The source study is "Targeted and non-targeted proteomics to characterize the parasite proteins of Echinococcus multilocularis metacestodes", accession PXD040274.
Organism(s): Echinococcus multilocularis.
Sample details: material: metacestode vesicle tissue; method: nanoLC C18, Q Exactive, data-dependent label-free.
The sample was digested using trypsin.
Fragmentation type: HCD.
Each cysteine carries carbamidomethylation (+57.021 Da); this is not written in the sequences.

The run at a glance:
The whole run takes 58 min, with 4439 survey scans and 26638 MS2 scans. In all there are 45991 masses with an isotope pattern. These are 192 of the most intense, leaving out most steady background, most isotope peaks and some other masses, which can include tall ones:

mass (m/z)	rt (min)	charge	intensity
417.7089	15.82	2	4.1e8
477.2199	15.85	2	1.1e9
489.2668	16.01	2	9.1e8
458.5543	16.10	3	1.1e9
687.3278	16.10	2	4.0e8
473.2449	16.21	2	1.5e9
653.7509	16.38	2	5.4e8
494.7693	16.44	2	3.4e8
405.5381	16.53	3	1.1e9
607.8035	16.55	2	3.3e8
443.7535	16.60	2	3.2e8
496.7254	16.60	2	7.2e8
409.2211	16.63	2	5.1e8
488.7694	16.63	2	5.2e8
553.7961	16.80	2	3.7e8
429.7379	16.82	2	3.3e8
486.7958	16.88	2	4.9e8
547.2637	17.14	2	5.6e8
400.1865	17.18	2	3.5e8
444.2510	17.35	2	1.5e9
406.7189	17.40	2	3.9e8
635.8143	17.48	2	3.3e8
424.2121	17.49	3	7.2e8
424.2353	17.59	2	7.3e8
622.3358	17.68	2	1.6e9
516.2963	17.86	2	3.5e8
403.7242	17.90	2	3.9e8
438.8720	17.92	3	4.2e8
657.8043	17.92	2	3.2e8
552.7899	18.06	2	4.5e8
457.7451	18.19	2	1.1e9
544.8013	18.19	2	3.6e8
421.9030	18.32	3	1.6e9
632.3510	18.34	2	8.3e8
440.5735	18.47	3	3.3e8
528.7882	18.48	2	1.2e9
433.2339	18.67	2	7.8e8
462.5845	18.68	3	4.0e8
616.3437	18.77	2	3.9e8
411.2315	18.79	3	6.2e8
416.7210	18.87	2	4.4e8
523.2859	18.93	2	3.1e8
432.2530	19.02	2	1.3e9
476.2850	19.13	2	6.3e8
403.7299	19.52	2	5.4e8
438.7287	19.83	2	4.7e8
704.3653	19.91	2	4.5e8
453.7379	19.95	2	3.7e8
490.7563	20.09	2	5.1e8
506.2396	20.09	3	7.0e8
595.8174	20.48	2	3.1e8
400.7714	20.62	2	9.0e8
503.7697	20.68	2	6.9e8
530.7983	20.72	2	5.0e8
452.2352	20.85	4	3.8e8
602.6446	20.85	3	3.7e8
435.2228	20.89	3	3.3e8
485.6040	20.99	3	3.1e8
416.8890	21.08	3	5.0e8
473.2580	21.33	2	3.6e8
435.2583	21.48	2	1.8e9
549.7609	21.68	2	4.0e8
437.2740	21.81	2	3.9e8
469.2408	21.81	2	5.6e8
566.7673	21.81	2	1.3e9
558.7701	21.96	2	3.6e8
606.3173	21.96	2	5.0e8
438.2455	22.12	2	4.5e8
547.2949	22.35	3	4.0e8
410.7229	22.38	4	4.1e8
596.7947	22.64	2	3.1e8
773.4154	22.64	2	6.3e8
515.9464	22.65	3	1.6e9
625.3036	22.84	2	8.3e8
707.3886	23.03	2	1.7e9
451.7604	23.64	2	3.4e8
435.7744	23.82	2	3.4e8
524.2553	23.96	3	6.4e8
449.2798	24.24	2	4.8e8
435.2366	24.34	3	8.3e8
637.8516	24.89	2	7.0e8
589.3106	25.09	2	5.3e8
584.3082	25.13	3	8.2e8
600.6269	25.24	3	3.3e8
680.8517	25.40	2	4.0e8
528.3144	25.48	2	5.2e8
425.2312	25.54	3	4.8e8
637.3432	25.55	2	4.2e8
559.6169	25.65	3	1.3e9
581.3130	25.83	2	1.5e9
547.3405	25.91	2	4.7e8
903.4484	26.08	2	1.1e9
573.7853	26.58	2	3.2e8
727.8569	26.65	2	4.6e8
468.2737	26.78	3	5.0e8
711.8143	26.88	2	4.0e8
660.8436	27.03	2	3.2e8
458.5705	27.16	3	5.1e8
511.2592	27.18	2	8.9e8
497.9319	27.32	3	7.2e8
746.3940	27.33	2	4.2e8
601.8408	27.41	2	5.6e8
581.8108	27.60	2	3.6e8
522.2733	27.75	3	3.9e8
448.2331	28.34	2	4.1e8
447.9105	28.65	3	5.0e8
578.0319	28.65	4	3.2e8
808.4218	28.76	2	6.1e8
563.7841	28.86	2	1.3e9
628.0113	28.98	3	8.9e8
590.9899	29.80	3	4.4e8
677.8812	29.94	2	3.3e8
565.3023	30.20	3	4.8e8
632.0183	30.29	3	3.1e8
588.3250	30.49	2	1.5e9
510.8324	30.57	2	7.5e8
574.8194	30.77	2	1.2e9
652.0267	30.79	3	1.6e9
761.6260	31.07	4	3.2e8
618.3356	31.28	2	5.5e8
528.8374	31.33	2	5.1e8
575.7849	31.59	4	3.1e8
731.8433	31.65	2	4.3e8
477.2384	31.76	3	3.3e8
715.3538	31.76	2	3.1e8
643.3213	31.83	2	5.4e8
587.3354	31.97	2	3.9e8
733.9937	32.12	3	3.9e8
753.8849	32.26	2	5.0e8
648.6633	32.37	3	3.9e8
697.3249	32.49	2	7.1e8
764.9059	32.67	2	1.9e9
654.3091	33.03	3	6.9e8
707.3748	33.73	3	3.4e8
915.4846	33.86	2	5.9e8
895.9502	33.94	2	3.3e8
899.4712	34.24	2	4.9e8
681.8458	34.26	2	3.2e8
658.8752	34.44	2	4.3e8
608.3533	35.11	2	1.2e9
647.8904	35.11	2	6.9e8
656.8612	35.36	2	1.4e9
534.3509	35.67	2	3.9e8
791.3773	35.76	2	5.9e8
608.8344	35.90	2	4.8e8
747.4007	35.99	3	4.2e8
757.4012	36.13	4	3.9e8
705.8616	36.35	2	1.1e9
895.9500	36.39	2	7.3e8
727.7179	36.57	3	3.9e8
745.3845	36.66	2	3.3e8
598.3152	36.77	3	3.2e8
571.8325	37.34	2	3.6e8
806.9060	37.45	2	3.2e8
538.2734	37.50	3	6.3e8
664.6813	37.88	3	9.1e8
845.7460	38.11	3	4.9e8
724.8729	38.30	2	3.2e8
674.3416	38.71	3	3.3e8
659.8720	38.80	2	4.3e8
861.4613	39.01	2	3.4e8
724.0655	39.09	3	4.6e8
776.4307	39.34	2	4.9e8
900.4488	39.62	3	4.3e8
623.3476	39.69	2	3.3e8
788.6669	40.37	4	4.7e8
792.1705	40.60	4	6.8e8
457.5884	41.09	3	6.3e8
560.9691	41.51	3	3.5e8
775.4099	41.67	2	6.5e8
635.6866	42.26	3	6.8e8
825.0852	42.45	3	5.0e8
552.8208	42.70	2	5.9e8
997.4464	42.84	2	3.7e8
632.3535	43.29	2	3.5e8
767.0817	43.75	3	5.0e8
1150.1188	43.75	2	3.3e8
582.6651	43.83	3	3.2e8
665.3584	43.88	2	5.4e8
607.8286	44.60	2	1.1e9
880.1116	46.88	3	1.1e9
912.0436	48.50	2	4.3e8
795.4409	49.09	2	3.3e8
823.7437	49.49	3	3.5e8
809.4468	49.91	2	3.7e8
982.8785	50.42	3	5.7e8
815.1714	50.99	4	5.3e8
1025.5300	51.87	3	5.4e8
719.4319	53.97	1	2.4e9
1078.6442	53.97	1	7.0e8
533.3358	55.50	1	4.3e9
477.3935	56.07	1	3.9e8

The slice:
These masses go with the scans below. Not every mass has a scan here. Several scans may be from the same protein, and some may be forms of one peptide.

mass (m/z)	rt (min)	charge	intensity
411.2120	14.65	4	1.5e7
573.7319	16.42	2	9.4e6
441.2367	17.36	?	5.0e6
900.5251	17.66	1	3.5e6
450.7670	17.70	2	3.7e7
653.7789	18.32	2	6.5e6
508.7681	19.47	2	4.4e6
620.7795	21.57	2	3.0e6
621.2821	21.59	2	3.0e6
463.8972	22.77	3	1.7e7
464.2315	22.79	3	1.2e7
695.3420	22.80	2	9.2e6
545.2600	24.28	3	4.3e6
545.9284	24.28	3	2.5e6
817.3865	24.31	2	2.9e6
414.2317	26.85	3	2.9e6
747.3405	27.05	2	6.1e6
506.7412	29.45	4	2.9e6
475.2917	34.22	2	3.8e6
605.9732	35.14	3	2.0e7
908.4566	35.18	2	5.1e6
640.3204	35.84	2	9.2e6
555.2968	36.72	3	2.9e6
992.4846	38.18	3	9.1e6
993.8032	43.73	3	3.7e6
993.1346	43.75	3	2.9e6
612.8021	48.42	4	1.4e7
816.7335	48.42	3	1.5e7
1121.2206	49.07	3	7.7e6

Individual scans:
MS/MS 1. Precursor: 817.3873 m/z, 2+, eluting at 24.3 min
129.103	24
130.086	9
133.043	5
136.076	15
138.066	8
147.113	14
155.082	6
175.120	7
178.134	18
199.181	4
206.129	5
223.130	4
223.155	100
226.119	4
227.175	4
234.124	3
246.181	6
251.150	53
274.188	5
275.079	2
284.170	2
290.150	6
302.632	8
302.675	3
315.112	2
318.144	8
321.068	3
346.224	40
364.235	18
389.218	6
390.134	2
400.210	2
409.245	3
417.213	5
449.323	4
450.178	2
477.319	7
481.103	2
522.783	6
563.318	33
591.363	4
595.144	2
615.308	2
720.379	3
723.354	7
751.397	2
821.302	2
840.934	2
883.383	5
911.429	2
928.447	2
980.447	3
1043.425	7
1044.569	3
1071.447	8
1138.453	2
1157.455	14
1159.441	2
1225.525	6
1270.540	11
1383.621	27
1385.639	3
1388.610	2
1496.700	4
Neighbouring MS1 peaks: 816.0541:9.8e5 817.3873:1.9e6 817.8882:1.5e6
Explained peaks:
147.11: y1+
246.18: y2+
409.25: y3+
563.32: y5+
723.35: y6+
883.38: y7+
1043.43: y8+
1157.46: y9+
1270.54: y10+
1383.62: y11+
1496.70: y12+
251.15: b2+
364.24: b3+
477.32: b4+
591.36: b5+
751.40: b6+
911.43: b7+
1071.45: b8+
1225.53: b10+
1388.61: b11+
129.10: y1-H2O+
130.09: y1-NH3+
346.22: b3-H2O+
223.16: a2+
449.32: a4+
155.08: int. PG
199.18: int. IL-CO
227.18: int. IL
275.08: int. NC
315.11: int. CPG
318.14: int. PGY
321.07: int. CC
417.21: int. PGYV
481.10: int. CCC
595.14: int. NCCC
133.04: imm(C(cam))
136.08: imm(Y)
Sequences that fit:
1. HILINCCCPGYVK - 99%
Source protein: carbonyl reductase (NADPH) (EmuJ_000115300, A0A087VYI8)

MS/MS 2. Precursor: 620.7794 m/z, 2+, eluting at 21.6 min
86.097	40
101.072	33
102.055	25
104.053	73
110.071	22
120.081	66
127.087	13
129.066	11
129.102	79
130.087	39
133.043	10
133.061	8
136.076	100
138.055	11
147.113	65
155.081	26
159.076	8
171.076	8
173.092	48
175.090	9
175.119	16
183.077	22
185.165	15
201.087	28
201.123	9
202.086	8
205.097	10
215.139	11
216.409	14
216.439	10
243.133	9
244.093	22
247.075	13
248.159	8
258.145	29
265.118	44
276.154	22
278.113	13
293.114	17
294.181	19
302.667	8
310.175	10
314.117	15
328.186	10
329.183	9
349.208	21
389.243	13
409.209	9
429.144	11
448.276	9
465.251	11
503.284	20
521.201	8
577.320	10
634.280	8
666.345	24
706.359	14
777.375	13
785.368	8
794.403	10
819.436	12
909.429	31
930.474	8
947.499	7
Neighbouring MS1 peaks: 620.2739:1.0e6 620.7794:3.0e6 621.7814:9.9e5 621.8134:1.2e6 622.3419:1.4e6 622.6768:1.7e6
Explained peaks:
147.11: y1+
276.15: y2+
389.24: y3+
503.28: y4+
666.35: y5+
794.40: y6+
909.43: y7+
201.09: b2+
129.10: y1-H2O+
130.09: y1-NH3+
258.15: y2-H2O+
777.38: y6-NH3+
183.08: b2-H2O+
314.12: b3-H2O+
429.14: b4-H2O+
102.06: a1+
173.09: a2+
215.14: int. IE-CO
243.13: int. IE
244.09: int. DQ
247.08: int. MD
278.11: int. YN
521.20: int. DQYN
86.10: imm(L/I)
101.07: imm(Q)
104.05: imm(M)
136.08: imm(Y)
Sequences that fit:
1. EAMDQYNIEK - 99%
Source protein: Dynein light chain (EmuJ_000940500, A0A068YH99)

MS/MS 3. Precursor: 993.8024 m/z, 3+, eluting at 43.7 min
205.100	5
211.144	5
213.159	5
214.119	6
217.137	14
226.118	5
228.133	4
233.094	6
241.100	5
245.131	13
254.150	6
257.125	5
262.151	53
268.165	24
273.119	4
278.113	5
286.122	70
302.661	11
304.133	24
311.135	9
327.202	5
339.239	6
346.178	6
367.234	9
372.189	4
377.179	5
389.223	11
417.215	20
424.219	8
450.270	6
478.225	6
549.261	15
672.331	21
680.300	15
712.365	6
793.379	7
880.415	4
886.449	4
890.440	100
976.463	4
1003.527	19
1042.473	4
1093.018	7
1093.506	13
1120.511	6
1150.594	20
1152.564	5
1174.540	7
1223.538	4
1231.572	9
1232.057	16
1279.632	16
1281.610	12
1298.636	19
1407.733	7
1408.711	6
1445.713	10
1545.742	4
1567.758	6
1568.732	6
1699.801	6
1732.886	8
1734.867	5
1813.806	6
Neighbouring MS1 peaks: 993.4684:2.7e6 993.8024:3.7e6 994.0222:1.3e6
Explained peaks:
262.15: y2+
377.18: y3+
478.23: y4+
549.26: y5+
680.30: y6+
793.38: y7+
890.44: y8+
1003.53: y9+
1150.59: y10+
1279.63: y11+
1407.73: y12+
1567.76: y13+
1813.81: y15+
1042.47: y18++
1093.02: y19++
1174.54: y20++
1232.06: y21++
1281.61: y22++
304.13: b3+
417.22: b4+
1093.51: b19++
1223.54: y21-NH3++
286.12: b3-H2O+
389.22: a4+
205.10: int. TM-CO
211.14: int. LP
213.16: int. LV
214.12: int. NV
217.14: int. ML-CO
233.09: int. TM
245.13: int. ML
273.12: int. TGN
346.18: int. TML
372.19: int. TGNV
Sequences that fit:
1. ATMLVN(deam)YTGNVDMCKEFLPLMATDSR via the M+1 peak - 50%
2. ATMLVNYTGNVDMCKEFLPLMATDSR via the M+2 peak - 40%
The extra dalton could be deamidation or an isotope peak.
Source protein: carbonyl reductase (NADPH) (EmuJ_000115300, A0A087VYI8)

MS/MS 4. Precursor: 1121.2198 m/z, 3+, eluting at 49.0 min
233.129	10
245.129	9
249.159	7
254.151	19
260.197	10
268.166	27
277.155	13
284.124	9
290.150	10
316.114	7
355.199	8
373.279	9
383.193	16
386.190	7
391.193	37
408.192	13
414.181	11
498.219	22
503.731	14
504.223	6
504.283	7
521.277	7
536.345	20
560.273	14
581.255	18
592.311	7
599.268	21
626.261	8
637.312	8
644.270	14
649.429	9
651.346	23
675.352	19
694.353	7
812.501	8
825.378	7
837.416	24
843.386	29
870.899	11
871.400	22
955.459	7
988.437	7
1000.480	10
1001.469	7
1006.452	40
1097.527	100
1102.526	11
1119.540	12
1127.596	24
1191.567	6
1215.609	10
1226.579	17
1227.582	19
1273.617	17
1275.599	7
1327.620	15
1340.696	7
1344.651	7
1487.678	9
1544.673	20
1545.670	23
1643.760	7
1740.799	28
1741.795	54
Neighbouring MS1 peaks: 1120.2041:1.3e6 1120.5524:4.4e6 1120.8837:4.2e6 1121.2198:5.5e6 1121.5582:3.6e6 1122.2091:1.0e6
Explained peaks:
391.19: y3+
504.28: y4+
651.35: y5+
837.42: y7+
1000.48: y8+
1097.53: y9+
1226.58: y10+
1327.62: y11+
1544.67: y13+
1643.76: y14+
1740.80: y15+
870.90: y15++
1273.62: y22++
694.35: b7-H2O+
254.15: int. PVG
284.12: int. PEG
383.19: int. PEGV
408.19: int. PFY
414.18: int. PVGC
498.22: int. PEGVD
521.28: int. PFYL
592.31: int. PFYLA
599.27: int. PEGVDT
644.27: int. PVGCTE
871.40: y15++ isotope
1227.58: y10+ isotope
1545.67: y13+ isotope
1741.80: y15+ isotope
Sequences that fit:
1. TIPEGVDTPFYLATLPVGCTEPYGEFISER via the M+3 peak - 90%
Source protein: carbonyl reductase (NADPH) (EmuJ_000115300, A0A087VYI8)

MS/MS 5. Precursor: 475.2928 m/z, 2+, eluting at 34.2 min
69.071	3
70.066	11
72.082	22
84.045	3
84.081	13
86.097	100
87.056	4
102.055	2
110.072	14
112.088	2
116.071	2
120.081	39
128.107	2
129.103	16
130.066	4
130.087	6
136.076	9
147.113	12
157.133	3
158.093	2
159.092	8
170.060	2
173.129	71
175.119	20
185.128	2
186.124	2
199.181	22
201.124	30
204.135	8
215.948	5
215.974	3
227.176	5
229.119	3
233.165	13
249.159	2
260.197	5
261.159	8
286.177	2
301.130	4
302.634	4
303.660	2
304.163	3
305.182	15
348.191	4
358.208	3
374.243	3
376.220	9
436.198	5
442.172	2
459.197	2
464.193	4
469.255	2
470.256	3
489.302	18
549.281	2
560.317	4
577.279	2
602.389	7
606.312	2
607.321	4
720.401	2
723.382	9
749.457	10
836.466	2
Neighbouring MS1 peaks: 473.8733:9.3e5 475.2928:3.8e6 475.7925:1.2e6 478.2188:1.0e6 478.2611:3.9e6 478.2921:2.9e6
Explained peaks:
147.11: y1+
204.14: y2+
305.18: y3+
376.22: y4+
489.30: y5+
602.39: y6+
749.46: y7+
201.12: b2+
348.19: b3+
129.10: y1-H2O+
130.09: y1-NH3+
186.12: y2-H2O+
358.21: y4-H2O+
173.13: a2+
157.13: int. LA-CO
185.13: int. LA
199.18: int. IL-CO
227.18: int. IL
233.17: int. LF-CO
261.16: int. LF
286.18: int. LAT
374.24: int. LFI
84.08: imm(K-NH3)
86.10: imm(L/I)
120.08: imm(F)
Sequences that fit:
1. SLFILATGK - 90%
Source protein: Expressed conserved protein (EmuJ_000865700, A0A068YFR0)

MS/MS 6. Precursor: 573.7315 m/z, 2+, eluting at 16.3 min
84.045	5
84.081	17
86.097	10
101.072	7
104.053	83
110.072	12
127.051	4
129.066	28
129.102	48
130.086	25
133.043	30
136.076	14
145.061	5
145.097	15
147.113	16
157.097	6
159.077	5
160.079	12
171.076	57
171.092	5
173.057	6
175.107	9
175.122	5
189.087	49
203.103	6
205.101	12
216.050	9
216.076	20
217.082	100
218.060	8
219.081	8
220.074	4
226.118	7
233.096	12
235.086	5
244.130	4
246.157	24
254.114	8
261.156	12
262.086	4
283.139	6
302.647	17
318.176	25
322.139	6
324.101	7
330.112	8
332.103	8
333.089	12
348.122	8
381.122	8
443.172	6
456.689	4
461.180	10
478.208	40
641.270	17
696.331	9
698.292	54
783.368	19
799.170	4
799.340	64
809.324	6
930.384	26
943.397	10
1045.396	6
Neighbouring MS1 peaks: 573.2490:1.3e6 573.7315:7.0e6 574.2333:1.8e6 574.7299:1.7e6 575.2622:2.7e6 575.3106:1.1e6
Explained peaks:
147.11: y1+
261.16: y2+
318.18: y3+
478.21: y4+
641.27: y5+
698.29: y6+
799.34: y7+
930.38: y8+
217.08: b2+
348.12: b3+
129.10: y1-H2O+
130.09: y1-NH3+
244.13: y2-NH3+
461.18: y4-NH3+
456.69: y8-H2O++
330.11: b3-H2O+
189.09: a2+
159.08: int. TG
205.10: int. MT-CO
218.06: int. CG
233.10: int. MT
322.14: int. TGY
324.10: int. YC
332.10: int. CGN
381.12: int. GYC
84.08: imm(K-NH3)
104.05: imm(M)
133.04: imm(C(cam))
136.08: imm(Y)
Sequences that fit:
1. TDMTGYCGNK - 99%
Source protein: carbonyl reductase (NADPH) (EmuJ_000115300, A0A087VYI8)

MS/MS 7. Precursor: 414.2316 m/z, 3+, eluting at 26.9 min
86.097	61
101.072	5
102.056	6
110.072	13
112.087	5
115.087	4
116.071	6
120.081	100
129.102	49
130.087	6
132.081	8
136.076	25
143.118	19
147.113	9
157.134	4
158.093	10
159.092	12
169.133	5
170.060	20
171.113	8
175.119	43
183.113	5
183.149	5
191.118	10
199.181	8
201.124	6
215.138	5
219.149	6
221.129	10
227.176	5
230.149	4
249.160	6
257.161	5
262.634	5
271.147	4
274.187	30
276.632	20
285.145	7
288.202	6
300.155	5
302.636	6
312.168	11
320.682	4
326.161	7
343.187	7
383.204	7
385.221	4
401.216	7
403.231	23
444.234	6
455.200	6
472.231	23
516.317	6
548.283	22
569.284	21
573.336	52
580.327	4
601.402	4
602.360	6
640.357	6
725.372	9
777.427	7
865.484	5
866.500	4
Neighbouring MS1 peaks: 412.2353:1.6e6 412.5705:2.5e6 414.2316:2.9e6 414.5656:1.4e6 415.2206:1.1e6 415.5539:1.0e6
Explained peaks:
175.12: y1+
274.19: y2+
403.23: y3+
516.32: y4+
573.34: y5+
343.19: b2+
472.23: b3+
569.28: b4+
285.15: b4++
725.37: b6+
158.09: y1-NH3+
257.16: y2-NH3+
385.22: y3-H2O+
326.16: b2-NH3+
455.20: b3-NH3+
276.63: b4-NH3++
444.23: a3+
143.12: int. GL-CO
171.11: int. GL
300.16: int. GLE
383.20: int. REP
86.10: imm(L/I)
102.06: imm(E)
112.09: imm(R-NH3)
159.09: imm(W)
Sequences that fit:
1. WREPVGLEVR - 99%
Source protein: SH3 and multiple ankyrin repeat domains protein (EmuJ_001127100, A0A068YG58)

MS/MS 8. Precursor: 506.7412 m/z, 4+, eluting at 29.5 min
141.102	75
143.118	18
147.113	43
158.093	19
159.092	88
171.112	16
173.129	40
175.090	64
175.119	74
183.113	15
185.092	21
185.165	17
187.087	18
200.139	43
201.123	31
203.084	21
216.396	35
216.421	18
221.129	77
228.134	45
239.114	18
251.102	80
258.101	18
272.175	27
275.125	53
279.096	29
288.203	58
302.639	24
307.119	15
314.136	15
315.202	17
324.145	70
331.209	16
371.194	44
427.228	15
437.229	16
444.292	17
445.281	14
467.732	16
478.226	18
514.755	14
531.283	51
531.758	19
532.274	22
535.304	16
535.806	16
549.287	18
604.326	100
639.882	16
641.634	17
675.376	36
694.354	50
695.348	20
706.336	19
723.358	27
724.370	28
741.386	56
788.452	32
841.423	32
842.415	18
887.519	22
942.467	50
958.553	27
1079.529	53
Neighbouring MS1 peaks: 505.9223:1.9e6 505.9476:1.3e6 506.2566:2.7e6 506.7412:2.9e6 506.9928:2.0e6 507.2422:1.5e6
Explained peaks:
175.12: y1+
331.21: y3+
444.29: y4+
604.33: y5+
741.39: y6+
371.19: y6++
514.76: y8++
641.63: y15+++
158.09: y1-NH3+
724.37: y6-NH3+
221.13: a2+
159.09: imm(W)
Sequences that fit:
1. TFDREYSPTWHCIVGR - 90%
Source protein: Dynein light chain (EmuJ_000940500, A0A068YH99)

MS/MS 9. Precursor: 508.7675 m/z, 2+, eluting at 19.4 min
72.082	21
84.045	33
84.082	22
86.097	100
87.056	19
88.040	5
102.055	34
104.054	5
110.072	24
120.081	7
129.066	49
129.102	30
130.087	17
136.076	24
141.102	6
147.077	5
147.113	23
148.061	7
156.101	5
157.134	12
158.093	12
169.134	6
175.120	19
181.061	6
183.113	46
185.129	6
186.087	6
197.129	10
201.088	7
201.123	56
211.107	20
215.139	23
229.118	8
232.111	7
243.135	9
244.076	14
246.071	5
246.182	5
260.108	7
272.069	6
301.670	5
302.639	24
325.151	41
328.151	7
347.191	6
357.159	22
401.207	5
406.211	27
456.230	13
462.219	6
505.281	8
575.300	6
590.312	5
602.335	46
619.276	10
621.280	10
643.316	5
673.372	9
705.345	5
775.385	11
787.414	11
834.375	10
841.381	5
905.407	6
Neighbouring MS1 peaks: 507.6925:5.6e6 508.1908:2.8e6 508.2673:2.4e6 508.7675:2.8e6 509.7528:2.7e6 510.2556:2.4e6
Explained peaks:
147.11: y1+
246.18: y2+
406.21: y3+
505.28: y4+
602.34: y5+
301.67: y5++
673.37: y6+
787.41: y7+
229.12: b2+
129.10: y1-H2O+
130.09: y1-NH3+
211.11: b2-H2O+
325.15: b3-H2O+
102.06: a1+
201.12: a2+
357.16: int. PVC
456.23: int. PVCV
72.08: imm(V)
84.05: imm(E-H2O)
84.08: imm(K-NH3)
87.06: imm(N)
Sequences that fit:
1. EVNAPVCVK via the M+1 peak - 99%
Source protein: Expressed conserved protein (EmuJ_000865700, A0A068YFR0)

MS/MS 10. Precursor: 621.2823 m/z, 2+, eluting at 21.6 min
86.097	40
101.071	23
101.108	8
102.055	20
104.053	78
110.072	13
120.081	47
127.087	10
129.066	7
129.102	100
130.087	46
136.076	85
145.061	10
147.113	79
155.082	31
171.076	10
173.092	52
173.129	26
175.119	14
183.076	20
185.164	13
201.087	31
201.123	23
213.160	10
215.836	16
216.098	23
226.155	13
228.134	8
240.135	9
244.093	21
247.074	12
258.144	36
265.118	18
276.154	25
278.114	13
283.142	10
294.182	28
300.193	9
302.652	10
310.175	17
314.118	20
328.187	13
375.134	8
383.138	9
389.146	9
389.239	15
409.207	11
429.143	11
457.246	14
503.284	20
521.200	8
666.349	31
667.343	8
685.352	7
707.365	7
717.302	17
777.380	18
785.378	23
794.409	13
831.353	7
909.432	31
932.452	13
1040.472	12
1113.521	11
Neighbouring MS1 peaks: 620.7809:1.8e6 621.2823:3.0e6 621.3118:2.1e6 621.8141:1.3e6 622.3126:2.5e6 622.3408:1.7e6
Explained peaks:
147.11: y1+
276.15: y2+
389.24: y3+
503.28: y4+
666.35: y5+
794.41: y6+
909.43: y7+
1040.47: y8+
201.09: b2+
129.10: y1-H2O+
130.09: y1-NH3+
258.14: y2-H2O+
777.38: y6-NH3+
183.08: b2-H2O+
314.12: b3-H2O+
429.14: b4-H2O+
102.06: a1+
173.09: a2+
216.10: int. DQ-CO
228.13: int. NI
244.09: int. DQ
247.07: int. MD
278.11: int. YN
375.13: int. MDQ
521.20: int. DQYN
86.10: imm(L/I)
101.07: imm(Q)
101.11: imm(K)
104.05: imm(M)
136.08: imm(Y)
Sequences that fit:
1. EAMDQYNIEK via the M+1 peak - 99%
Source protein: Dynein light chain (EmuJ_000940500, A0A068YH99)

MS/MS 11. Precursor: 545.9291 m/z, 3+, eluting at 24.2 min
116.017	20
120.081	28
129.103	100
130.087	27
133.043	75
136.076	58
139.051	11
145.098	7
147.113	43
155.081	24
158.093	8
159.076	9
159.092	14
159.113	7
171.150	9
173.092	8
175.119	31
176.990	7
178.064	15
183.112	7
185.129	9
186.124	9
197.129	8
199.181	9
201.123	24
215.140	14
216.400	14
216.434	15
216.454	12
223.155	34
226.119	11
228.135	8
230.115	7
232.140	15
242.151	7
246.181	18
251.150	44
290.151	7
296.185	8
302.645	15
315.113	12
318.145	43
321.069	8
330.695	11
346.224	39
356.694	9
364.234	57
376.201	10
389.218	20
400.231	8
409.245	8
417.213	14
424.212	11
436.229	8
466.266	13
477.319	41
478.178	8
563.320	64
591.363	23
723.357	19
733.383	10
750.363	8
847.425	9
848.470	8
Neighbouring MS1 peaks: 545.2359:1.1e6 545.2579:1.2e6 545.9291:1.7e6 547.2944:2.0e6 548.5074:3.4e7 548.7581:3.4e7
Explained peaks:
147.11: y1+
246.18: y2+
409.25: y3+
466.27: y4+
563.32: y5+
723.36: y6+
251.15: b2+
364.23: b3+
477.32: b4+
591.36: b5+
296.19: b5++
376.20: b6++
129.10: y1-H2O+
130.09: y1-NH3+
346.22: b3-H2O+
733.38: b6-H2O+
223.16: a2+
155.08: int. PG
228.14: int. IN
315.11: int. CPG
318.15: int. PGY
321.07: int. CC
417.21: int. PGYV
478.18: int. CPGY
133.04: imm(C(cam))
136.08: imm(Y)
Sequences that fit:
1. HILINCCCPGYVK via the M+2 peak - 99%
Source protein: carbonyl reductase (NADPH) (EmuJ_000115300, A0A087VYI8)

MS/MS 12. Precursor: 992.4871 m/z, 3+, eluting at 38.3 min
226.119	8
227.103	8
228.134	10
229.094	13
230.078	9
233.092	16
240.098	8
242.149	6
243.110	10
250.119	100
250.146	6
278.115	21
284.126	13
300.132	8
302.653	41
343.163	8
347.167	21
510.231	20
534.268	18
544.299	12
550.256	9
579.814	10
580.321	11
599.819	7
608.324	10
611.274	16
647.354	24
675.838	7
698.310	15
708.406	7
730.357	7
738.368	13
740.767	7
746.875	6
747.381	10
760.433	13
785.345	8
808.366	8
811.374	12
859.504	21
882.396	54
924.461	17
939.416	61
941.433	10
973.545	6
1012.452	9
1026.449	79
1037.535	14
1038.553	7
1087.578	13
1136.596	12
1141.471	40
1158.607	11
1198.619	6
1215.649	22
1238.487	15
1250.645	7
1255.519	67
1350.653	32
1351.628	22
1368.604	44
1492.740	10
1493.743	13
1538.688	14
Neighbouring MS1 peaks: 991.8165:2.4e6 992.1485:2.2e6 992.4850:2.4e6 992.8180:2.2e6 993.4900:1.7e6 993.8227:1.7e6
Explained peaks:
347.17: y3+
510.23: y4+
611.27: y5+
698.31: y6+
785.35: y7+
882.40: y8+
939.42: y9+
1026.45: y10+
1141.47: y11+
1255.52: y12+
1368.60: y13+
1538.69: y15+
278.12: b2+
811.37: b7+
924.46: b8+
1037.54: b9+
1136.60: b10+
1250.65: b11+
1492.74: b14+
746.88: b14++
1238.49: y12-NH3+
1198.62: y23-NH3++
738.37: b14-NH3++
250.12: a2+
227.10: int. PE
228.13: int. LN
229.09: int. NN
230.08: int. ND
242.15: int. AGI
243.11: int. NAG
284.13: int. PEG
300.13: int. NNA
343.16: int. LND
534.27: int. PEGIH
647.35: int. PEGIHI
747.38: b14++ isotope
1493.74: b14+ isotope
Sequences that fit:
1. NYPEGIHILVNNAGILNDSGPSSTYGDR via the M+2 peak - 95%
Source protein: carbonyl reductase (NADPH) (EmuJ_000115300, A0A087VYI8)

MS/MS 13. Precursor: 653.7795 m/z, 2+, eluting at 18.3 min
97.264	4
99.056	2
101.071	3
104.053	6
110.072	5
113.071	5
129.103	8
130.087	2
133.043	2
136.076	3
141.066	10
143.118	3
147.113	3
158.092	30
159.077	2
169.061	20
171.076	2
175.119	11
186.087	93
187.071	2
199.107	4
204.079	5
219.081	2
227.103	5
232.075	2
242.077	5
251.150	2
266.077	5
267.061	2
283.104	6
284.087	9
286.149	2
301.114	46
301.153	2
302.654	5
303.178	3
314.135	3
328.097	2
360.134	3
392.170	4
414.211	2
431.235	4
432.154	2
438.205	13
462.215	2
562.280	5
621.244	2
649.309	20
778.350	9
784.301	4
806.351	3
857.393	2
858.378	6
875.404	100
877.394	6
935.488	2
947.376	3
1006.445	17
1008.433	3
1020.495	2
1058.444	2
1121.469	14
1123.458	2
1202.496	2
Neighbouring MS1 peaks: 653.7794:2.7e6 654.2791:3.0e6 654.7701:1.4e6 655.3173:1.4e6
Explained peaks:
175.12: y1+
303.18: y2+
431.24: y3+
562.28: y4+
649.31: y5+
778.35: y6+
875.40: y7+
438.21: y7++
1006.45: y8+
1121.47: y9+
186.09: b2+
301.11: b3+
432.15: b4+
286.15: y2-NH3+
414.21: y3-NH3+
857.39: y7-H2O+
858.38: y7-NH3+
169.06: b2-NH3+
283.10: b3-H2O+
284.09: b3-NH3+
158.09: a2+
159.08: int. AD-CO
187.07: int. AD
199.11: int. PE-CO
219.08: int. SM
227.10: int. PE
314.14: int. PES
101.07: imm(Q)
104.05: imm(M)
Sequences that fit:
1. NADMPESMQQR - 99%
Source protein: Dynein light chain (EmuJ_000940500, A0A068YH99)

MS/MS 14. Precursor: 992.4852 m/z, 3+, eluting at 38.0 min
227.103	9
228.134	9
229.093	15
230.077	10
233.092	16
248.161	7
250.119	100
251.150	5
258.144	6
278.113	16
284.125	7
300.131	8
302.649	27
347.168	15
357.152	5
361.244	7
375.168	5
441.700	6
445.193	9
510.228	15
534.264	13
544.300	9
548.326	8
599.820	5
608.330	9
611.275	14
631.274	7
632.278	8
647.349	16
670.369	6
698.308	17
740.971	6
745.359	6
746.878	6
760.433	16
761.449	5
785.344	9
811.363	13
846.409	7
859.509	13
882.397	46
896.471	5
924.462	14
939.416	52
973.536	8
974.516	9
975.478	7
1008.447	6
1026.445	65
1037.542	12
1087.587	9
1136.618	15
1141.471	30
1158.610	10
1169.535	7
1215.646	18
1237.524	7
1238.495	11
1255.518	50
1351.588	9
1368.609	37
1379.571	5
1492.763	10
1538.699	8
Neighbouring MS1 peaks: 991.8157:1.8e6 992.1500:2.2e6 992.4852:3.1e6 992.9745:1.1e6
Explained peaks:
347.17: y3+
510.23: y4+
611.28: y5+
698.31: y6+
785.34: y7+
882.40: y8+
441.70: y8++
939.42: y9+
1026.45: y10+
1141.47: y11+
1255.52: y12+
1368.61: y13+
1538.70: y15+
278.11: b2+
375.17: b3+
811.36: b7+
924.46: b8+
1037.54: b9+
1136.62: b10+
1492.76: b14+
746.88: b14++
974.52: b18++
1008.45: y10-H2O+
1237.52: y12-H2O+
1238.50: y12-NH3+
1351.59: y13-NH3+
357.15: b3-H2O+
250.12: a2+
227.10: int. PE
228.13: int. LN
229.09: int. NN
230.08: int. ND
251.15: int. IH
284.13: int. PEG
300.13: int. NNA
534.26: int. PEGIH
647.35: int. PEGIHI
Sequences that fit:
1. NYPEGIHILVNNAGILNDSGPSSTYGDR via the M+2 peak - 99%
Source protein: carbonyl reductase (NADPH) (EmuJ_000115300, A0A087VYI8)

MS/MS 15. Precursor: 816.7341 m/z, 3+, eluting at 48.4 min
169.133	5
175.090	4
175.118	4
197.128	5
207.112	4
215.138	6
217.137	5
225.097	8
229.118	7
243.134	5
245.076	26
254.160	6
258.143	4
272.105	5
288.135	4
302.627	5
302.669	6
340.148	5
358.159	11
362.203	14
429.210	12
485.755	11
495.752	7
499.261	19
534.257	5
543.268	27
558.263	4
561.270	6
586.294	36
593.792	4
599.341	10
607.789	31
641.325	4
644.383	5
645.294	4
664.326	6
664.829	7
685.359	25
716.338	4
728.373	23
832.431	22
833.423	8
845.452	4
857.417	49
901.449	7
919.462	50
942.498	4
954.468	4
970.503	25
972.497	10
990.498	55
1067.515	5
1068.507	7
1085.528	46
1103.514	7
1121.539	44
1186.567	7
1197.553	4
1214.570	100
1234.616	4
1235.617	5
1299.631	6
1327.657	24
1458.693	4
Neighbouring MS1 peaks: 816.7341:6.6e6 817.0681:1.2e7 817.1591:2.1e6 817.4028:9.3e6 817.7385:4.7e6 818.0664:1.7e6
Explained peaks:
362.20: y3+
499.26: y4+
586.29: y5+
685.36: y6+
832.43: y7+
919.46: y8+
990.50: y9+
495.75: y9++
1121.54: y10+
561.27: y10++
1234.62: y11+
254.16: b2+
728.37: b6+
857.42: b7+
429.21: b7++
970.50: b8+
485.76: b8++
1085.53: b9+
543.27: b9++
1214.57: b10+
607.79: b10++
1327.66: b11+
664.33: b11++
1458.69: b12+
258.14: y2-NH3+
901.45: y8-H2O+
972.50: y9-H2O+
1067.52: b9-H2O+
1068.51: b9-NH3+
534.26: b9-H2O++
1197.55: b10-NH3+
197.13: int. TL-H2O
215.14: int. TL
225.10: int. SH
229.12: int. LD
243.13: int. LE
245.08: int. DE
340.15: int. ELD-H2O
358.16: int. ELD
664.83: b11++ isotope
1235.62: y11+ isotope
Sequences that fit:
1. RPMTLEELDEIMASFVSHSQK - 99%
Source protein: carbonyl reductase (NADPH) (EmuJ_000115300, A0A087VYI8)

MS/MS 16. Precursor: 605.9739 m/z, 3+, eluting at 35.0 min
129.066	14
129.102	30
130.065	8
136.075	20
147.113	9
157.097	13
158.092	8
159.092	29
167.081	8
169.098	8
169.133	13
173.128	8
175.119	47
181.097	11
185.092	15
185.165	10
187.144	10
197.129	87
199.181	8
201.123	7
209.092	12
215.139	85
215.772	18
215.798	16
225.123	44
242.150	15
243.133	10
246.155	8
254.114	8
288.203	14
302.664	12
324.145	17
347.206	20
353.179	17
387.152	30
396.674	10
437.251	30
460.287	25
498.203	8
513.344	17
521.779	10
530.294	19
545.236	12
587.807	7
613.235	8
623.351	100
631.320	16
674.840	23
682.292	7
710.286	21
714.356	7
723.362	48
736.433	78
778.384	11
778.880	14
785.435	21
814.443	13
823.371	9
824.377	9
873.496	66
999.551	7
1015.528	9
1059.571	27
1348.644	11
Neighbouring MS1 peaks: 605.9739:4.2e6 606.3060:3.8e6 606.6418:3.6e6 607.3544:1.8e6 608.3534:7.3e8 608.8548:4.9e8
Explained peaks:
175.12: y1+
246.16: y2+
347.21: y3+
460.29: y4+
623.35: y5+
736.43: y6+
873.50: y7+
437.25: y7++
1059.57: y8+
530.29: y8++
587.81: y9++
631.32: y10++
1348.64: y11+
674.84: y11++
723.36: y12++
243.13: b2+
158.09: y1-NH3+
521.78: y8-NH3++
714.36: y12-H2O++
778.38: y13-H2O++
778.88: y13-NH3++
225.12: b2-H2O+
353.18: b3-H2O+
215.14: a2+
157.10: int. PS-CO
167.08: int. PS-H2O
185.09: int. PS
242.15: int. LQ
324.15: int. WH
387.15: int. PSSD
710.29: int. PSSDWH
136.08: imm(Y)
159.09: imm(W)
Sequences that fit:
1. ELQPSSDWHIYLTAR - 99%
Source protein: carbonyl reductase (NADPH) (EmuJ_000115300, A0A087VYI8)

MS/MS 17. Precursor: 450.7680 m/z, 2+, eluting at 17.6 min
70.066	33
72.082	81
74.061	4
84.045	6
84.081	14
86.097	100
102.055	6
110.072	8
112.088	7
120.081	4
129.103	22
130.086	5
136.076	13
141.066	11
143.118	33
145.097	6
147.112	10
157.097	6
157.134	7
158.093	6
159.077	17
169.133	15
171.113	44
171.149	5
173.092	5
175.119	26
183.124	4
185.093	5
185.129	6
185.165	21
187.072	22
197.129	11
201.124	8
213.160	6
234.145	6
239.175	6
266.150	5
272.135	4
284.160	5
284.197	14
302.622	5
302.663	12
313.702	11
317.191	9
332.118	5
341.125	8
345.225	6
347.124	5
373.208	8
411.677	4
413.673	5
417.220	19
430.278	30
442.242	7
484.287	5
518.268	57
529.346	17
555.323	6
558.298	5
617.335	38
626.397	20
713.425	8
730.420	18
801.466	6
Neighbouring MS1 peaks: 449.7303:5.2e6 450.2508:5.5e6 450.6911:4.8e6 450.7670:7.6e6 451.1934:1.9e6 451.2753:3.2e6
Explained peaks:
175.12: y1+
417.22: y4+
518.27: y5+
617.34: y6+
730.42: y7+
171.11: b2+
284.20: b3+
158.09: y1-NH3+
272.14: y2-NH3+
143.12: a2+
141.07: int. TG-H2O
157.13: int. AI-CO
159.08: int. TG
185.13: int. AI
185.17: int. IV-CO
201.12: int. VT
213.16: int. IV
72.08: imm(V)
74.06: imm(T)
86.10: imm(L/I)
112.09: imm(R-NH3)
Sequences that fit:
1. VAIVTGANR - 99%
Source protein: carbonyl reductase (NADPH) (EmuJ_000115300, A0A087VYI8)
Probably mixed in: GESPVIAAR (2+), giving b2+ 187.07, y3+ 317.19, y4+ 430.28, y5+ 529.35, y6+ 626.40

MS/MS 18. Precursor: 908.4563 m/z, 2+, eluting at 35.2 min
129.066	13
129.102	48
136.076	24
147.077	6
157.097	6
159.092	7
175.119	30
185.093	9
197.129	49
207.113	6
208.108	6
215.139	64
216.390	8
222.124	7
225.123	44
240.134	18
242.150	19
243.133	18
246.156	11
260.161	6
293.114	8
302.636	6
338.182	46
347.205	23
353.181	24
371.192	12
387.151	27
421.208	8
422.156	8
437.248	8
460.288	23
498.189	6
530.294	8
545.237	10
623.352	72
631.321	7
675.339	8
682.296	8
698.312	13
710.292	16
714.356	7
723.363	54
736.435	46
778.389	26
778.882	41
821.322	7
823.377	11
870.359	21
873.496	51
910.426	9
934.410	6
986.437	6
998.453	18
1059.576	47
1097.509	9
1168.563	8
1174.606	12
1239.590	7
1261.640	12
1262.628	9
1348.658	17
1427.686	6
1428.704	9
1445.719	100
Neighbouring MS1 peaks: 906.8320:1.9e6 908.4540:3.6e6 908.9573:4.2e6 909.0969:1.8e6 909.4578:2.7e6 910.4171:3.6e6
The same neutral mass as scan 16, at another charge and at about the same time. Shared peaks include scan 16's y6+, y7+, y7++, y8+, y8++, y10++, y11+ and y12++.
Explained peaks:
175.12: y1+
246.16: y2+
347.21: y3+
460.29: y4+
623.35: y5+
736.44: y6+
873.50: y7+
437.25: y7++
1059.58: y8+
530.29: y8++
1174.61: y9+
1261.64: y10+
631.32: y10++
1348.66: y11+
1445.72: y12+
723.36: y12++
243.13: b2+
371.19: b3+
1428.70: y12-NH3+
714.36: y12-H2O++
778.39: y13-H2O++
778.88: y13-NH3++
225.12: b2-H2O+
353.18: b3-H2O+
215.14: a2+
157.10: int. PS-CO
185.09: int. PS
242.15: int. LQ
387.15: int. PSSD
710.29: int. PSSDWH
136.08: imm(Y)
159.09: imm(W)
Sequences that fit:
1. ELQPSSDWHIYLTAR - 99%
Source protein: carbonyl reductase (NADPH) (EmuJ_000115300, A0A087VYI8)
Probably mixed in: EKYEELYGETLEAAVKGDTSGDYR (3+), giving y2+ 338.18, b3+ 421.21, y6+ 698.31, y8+ 870.36, y9+ 998.45, y11+ 1168.56, y12+ 1239.59

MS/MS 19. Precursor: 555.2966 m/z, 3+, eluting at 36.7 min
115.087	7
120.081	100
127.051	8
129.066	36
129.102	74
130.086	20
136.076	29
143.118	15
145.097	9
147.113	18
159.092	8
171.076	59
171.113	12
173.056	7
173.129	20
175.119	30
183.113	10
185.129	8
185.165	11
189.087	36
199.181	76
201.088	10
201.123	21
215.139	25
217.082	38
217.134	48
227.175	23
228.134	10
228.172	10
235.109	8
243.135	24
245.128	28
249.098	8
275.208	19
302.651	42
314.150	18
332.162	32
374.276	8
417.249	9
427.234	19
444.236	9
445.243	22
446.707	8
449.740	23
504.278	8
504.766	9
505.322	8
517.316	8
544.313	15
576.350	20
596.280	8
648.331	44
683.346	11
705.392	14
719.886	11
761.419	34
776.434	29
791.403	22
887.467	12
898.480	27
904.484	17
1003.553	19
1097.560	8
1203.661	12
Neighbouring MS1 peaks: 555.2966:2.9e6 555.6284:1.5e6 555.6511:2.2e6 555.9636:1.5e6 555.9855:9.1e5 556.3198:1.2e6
Explained peaks:
147.11: y1+
275.21: y2+
374.28: y3+
505.32: y4+
576.35: y5+
705.39: y6+
776.43: y7+
904.48: y8+
1003.55: y9+
1203.66: y11+
217.08: b2+
129.10: y1-H2O+
130.09: y1-NH3+
887.47: y8-NH3+
444.24: y8-NH3++
189.09: a2+
314.15: int. PFS-H2O
332.16: int. PFS
445.24: int. PFSI
544.31: int. PFSIV
120.08: imm(F)
Sequences that fit:
1. TDPFSIVQAEAMVKK - 99%
Source protein: Expressed conserved protein (EmuJ_000865700, A0A068YFR0)

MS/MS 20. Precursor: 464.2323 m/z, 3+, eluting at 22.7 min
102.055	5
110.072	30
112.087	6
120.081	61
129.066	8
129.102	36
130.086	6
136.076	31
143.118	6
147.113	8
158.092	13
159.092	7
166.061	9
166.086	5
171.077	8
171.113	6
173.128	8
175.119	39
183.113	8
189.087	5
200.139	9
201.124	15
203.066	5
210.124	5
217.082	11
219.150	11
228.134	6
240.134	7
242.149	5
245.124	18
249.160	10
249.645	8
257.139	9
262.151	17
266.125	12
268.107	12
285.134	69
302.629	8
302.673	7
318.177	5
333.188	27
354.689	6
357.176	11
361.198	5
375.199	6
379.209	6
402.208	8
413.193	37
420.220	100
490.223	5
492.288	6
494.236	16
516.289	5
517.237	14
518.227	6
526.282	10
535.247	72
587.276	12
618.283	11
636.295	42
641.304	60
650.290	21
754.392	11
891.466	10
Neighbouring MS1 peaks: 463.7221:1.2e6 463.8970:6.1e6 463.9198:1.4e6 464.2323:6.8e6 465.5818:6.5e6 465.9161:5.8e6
Explained peaks:
175.12: y1+
262.15: y2+
333.19: y3+
420.22: y4+
535.25: y5+
636.30: y6+
285.13: b2+
413.19: b3+
526.28: b4+
641.30: b5+
754.39: b6+
158.09: y1-NH3+
245.12: y2-NH3+
402.21: y4-H2O+
517.24: y5-H2O+
618.28: y6-H2O+
257.14: a2+
189.09: int. TD-CO
203.07: int. DS
217.08: int. TD
242.15: int. QL
266.13: int. HQ
357.18: int. QLD
379.21: int. HQL
494.24: int. HQLD
110.07: imm(H)
112.09: imm(R-NH3)
120.08: imm(F)
Sequences that fit:
1. FHQLDITDSASR via the M+1 peak - 99%
Source protein: carbonyl reductase (NADPH) (EmuJ_000115300, A0A087VYI8)

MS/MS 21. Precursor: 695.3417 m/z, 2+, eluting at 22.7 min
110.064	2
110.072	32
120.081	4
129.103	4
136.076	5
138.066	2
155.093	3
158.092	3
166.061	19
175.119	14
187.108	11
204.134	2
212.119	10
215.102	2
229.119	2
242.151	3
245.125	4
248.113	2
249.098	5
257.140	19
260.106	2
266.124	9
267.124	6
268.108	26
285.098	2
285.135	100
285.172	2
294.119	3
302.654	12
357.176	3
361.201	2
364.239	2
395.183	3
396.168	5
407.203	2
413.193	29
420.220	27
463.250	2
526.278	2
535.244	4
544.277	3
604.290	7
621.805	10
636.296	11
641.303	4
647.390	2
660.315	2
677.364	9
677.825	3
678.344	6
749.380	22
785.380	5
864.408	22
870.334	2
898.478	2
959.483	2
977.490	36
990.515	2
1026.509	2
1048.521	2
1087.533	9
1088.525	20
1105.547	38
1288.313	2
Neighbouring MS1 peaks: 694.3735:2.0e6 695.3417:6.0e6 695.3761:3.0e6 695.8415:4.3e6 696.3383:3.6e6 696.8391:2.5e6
Explained peaks:
175.12: y1+
420.22: y4+
535.24: y5+
636.30: y6+
749.38: y7+
864.41: y8+
977.49: y9+
1105.55: y10+
621.81: y11++
285.14: b2+
413.19: b3+
526.28: b4+
641.30: b5+
158.09: y1-NH3+
245.13: y2-NH3+
959.48: y9-H2O+
1087.53: y10-H2O+
1088.53: y10-NH3+
544.28: y10-H2O++
267.12: b2-H2O+
395.18: b3-H2O+
396.17: b3-NH3+
257.14: a2+
229.12: int. LD
242.15: int. QL
266.12: int. HQ
357.18: int. QLD
110.07: imm(H)
120.08: imm(F)
Sequences that fit:
1. FHQLDITDSASR - 99%
Source protein: carbonyl reductase (NADPH) (EmuJ_000115300, A0A087VYI8)

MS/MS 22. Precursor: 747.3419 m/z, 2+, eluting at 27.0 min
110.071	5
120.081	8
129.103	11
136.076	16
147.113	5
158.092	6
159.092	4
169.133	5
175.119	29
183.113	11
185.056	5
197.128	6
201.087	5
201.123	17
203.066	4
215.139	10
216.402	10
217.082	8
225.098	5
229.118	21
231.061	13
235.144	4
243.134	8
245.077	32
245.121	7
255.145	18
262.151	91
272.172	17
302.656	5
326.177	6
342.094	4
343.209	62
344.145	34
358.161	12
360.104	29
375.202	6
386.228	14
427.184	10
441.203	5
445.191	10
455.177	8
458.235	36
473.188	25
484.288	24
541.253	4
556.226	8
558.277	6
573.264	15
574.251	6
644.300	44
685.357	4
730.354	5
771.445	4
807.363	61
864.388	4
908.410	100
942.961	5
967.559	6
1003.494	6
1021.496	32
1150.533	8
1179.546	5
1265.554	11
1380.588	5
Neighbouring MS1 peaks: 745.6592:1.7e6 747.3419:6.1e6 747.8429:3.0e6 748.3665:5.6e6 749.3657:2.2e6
Explained peaks:
175.12: y1+
272.17: y2+
343.21: y3+
458.24: y4+
573.26: y5+
644.30: y6+
807.36: y7+
908.41: y8+
1021.50: y9+
1150.53: y10+
1265.55: y11+
1380.59: y12+
229.12: b2+
344.15: b3+
473.19: b4+
158.09: y1-NH3+
255.15: y2-NH3+
1003.49: y9-H2O+
455.18: b4-H2O+
201.12: a2+
445.19: a4+
197.13: int. LT-H2O
203.07: int. DD-CO
215.14: int. LT
217.08: int. DE-CO
231.06: int. DD
243.13: int. EL
245.08: int. DE
342.09: int. DDE-H2O
358.16: int. DEL
360.10: int. DDE
136.08: imm(Y)
Sequences that fit:
1. LDDELTYADDAPR - 99%
Source protein: Expressed conserved protein (EmuJ_000865700, A0A068YFR0)

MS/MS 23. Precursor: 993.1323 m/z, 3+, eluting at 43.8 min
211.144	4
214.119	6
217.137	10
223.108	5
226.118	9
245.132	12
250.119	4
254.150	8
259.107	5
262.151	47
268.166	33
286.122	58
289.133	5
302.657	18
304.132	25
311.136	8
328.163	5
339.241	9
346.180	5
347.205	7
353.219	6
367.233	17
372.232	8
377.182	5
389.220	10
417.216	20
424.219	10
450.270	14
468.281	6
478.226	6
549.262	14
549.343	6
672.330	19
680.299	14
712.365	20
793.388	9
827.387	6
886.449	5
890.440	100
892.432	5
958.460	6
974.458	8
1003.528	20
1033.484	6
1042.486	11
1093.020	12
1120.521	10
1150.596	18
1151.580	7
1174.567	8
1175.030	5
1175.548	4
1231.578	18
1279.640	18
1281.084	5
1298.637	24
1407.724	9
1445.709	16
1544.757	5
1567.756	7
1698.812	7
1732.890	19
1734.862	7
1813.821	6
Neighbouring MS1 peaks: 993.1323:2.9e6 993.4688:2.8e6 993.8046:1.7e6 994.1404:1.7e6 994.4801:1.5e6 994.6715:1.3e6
Explained peaks:
262.15: y2+
377.18: y3+
478.23: y4+
549.26: y5+
680.30: y6+
890.44: y8+
1003.53: y9+
1150.60: y10+
1279.64: y11+
1407.72: y12+
1567.76: y13+
1698.81: y14+
1813.82: y15+
1042.49: y18++
1231.58: y21++
1281.08: y22++
304.13: b3+
417.22: b4+
793.39: b7+
1093.02: b19++
1033.48: y18-H2O++
286.12: b3-H2O+
389.22: a4+
211.14: int. LP
214.12: int. VN
217.14: int. ML-CO
245.13: int. ML
289.13: int. CK
346.18: int. TML
Sequences that fit:
1. ATMLVNYTGNVDMCKEFLPLMATDSR - 99%
Source protein: carbonyl reductase (NADPH) (EmuJ_000115300, A0A087VYI8)

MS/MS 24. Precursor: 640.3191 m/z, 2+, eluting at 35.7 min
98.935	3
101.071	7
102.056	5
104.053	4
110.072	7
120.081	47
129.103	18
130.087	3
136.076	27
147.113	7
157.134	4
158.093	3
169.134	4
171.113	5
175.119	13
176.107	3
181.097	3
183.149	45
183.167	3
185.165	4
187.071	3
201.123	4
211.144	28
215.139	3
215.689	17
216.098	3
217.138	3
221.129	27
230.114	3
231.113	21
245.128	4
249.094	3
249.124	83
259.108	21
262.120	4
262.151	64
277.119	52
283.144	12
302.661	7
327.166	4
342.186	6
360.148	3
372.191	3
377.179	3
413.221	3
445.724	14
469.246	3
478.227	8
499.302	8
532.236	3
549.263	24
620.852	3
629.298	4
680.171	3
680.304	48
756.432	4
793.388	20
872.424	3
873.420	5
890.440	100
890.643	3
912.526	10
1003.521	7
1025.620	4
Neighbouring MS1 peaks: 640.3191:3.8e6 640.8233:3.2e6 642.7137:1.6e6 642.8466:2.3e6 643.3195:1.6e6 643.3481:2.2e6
Compared with scan 23, this peptide measures about 1697.75 Da lighter. Shared peaks include that scan's y2+, y3+, y4+, y5+, y6+, y8+ and y9+.
Explained peaks:
175.12: y1+
262.15: y2+
377.18: y3+
478.23: y4+
549.26: y5+
680.30: y6+
793.39: y7+
890.44: y8+
445.72: y8++
1003.52: y9+
277.12: b2+
158.09: y1-NH3+
360.15: y3-NH3+
532.24: y5-NH3+
872.42: y8-H2O+
873.42: y8-NH3+
259.11: b2-H2O+
372.19: b3-H2O+
469.25: b4-H2O+
102.06: a1+
249.12: a2+
183.15: int. LP-CO
211.14: int. LP
342.19: int. PLM
413.22: int. PLMA
629.30: int. PLMATD
104.05: imm(M)
120.08: imm(F)
Sequences that fit:
1. EFLPLMATDSR - 99%
Source protein: carbonyl reductase (NADPH) (EmuJ_000115300, A0A087VYI8)

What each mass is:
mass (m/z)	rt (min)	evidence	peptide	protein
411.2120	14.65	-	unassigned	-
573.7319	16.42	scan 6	TDMTGYCGNK	carbonyl reductase (NADPH) (A0A087VYI8)
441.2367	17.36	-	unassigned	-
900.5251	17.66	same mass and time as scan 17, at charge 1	VAIVTGANR	carbonyl reductase (NADPH) (A0A087VYI8)
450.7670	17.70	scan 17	VAIVTGANR	carbonyl reductase (NADPH) (A0A087VYI8)
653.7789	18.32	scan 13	NADMPESMQQR	Dynein light chain (A0A068YH99)
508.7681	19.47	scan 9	EVNAPVCVK via the M+1 peak	Expressed conserved protein (A0A068YFR0)
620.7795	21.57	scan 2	EAMDQYNIEK	Dynein light chain (A0A068YH99)
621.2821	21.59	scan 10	EAMDQYNIEK via the M+1 peak	Dynein light chain (A0A068YH99)
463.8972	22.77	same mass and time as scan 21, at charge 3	FHQLDITDSASR	carbonyl reductase (NADPH) (A0A087VYI8)
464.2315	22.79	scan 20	FHQLDITDSASR via the M+1 peak	carbonyl reductase (NADPH) (A0A087VYI8)
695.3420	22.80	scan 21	FHQLDITDSASR	carbonyl reductase (NADPH) (A0A087VYI8)
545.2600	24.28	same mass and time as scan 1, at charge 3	HILINCCCPGYVK	carbonyl reductase (NADPH) (A0A087VYI8)
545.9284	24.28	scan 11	HILINCCCPGYVK via the M+2 peak	carbonyl reductase (NADPH) (A0A087VYI8)
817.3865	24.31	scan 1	HILINCCCPGYVK	carbonyl reductase (NADPH) (A0A087VYI8)
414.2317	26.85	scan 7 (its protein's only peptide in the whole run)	WREPVGLEVR	SH3 and multiple ankyrin repeat domains protein (A0A068YG58) (rests on one peptide)
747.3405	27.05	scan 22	LDDELTYADDAPR	Expressed conserved protein (A0A068YFR0)
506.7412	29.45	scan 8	TFDREYSPTWHCIVGR	Dynein light chain (A0A068YH99)
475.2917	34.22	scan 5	SLFILATGK	Expressed conserved protein (A0A068YFR0)
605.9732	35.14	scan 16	ELQPSSDWHIYLTAR	carbonyl reductase (NADPH) (A0A087VYI8)
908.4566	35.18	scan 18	ELQPSSDWHIYLTAR	carbonyl reductase (NADPH) (A0A087VYI8)
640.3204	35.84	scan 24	EFLPLMATDSR	carbonyl reductase (NADPH) (A0A087VYI8)
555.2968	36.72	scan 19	TDPFSIVQAEAMVKK	Expressed conserved protein (A0A068YFR0)
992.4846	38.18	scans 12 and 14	NYPEGIHILVNNAGILNDSGPSSTYGDR via the M+2 peak	carbonyl reductase (NADPH) (A0A087VYI8)
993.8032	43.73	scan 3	ATMLVN(deam)YTGNVDMCKEFLPLMATDSR via the M+1 peak (uncertain)	carbonyl reductase (NADPH) (A0A087VYI8)
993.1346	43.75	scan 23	ATMLVNYTGNVDMCKEFLPLMATDSR	carbonyl reductase (NADPH) (A0A087VYI8)
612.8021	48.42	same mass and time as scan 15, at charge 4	RPMTLEELDEIMASFVSHSQK	carbonyl reductase (NADPH) (A0A087VYI8)
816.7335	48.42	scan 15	RPMTLEELDEIMASFVSHSQK	carbonyl reductase (NADPH) (A0A087VYI8)
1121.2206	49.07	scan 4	TIPEGVDTPFYLATLPVGCTEPYGEFISER via the M+3 peak	carbonyl reductase (NADPH) (A0A087VYI8)

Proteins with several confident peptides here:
- Scans 1, 3, 4, 6, 11, 12, 14, 15, 16, 17, 18, 20, 21, 23 and 24: 10 peptides of carbonyl reductase (NADPH) (EmuJ_000115300, A0A087VYI8). These scans cover residues 3-11, 24-38, 59-70, 80-107, 110-135, 161-181 and 218-270 of its 281 residues.
- Scans 2, 8, 10 and 13: 3 peptides of Dynein light chain (EmuJ_000940500, A0A068YH99). These scans cover residues 10-20, 27-36 and 45-60 of its 89 residues.
- Scans 5, 9, 19 and 22: 4 peptides of Expressed conserved protein (EmuJ_000865700, A0A068YFR0). These scans cover residues 36-50, 131-143, 270-278 and 461-469 of its 647 residues.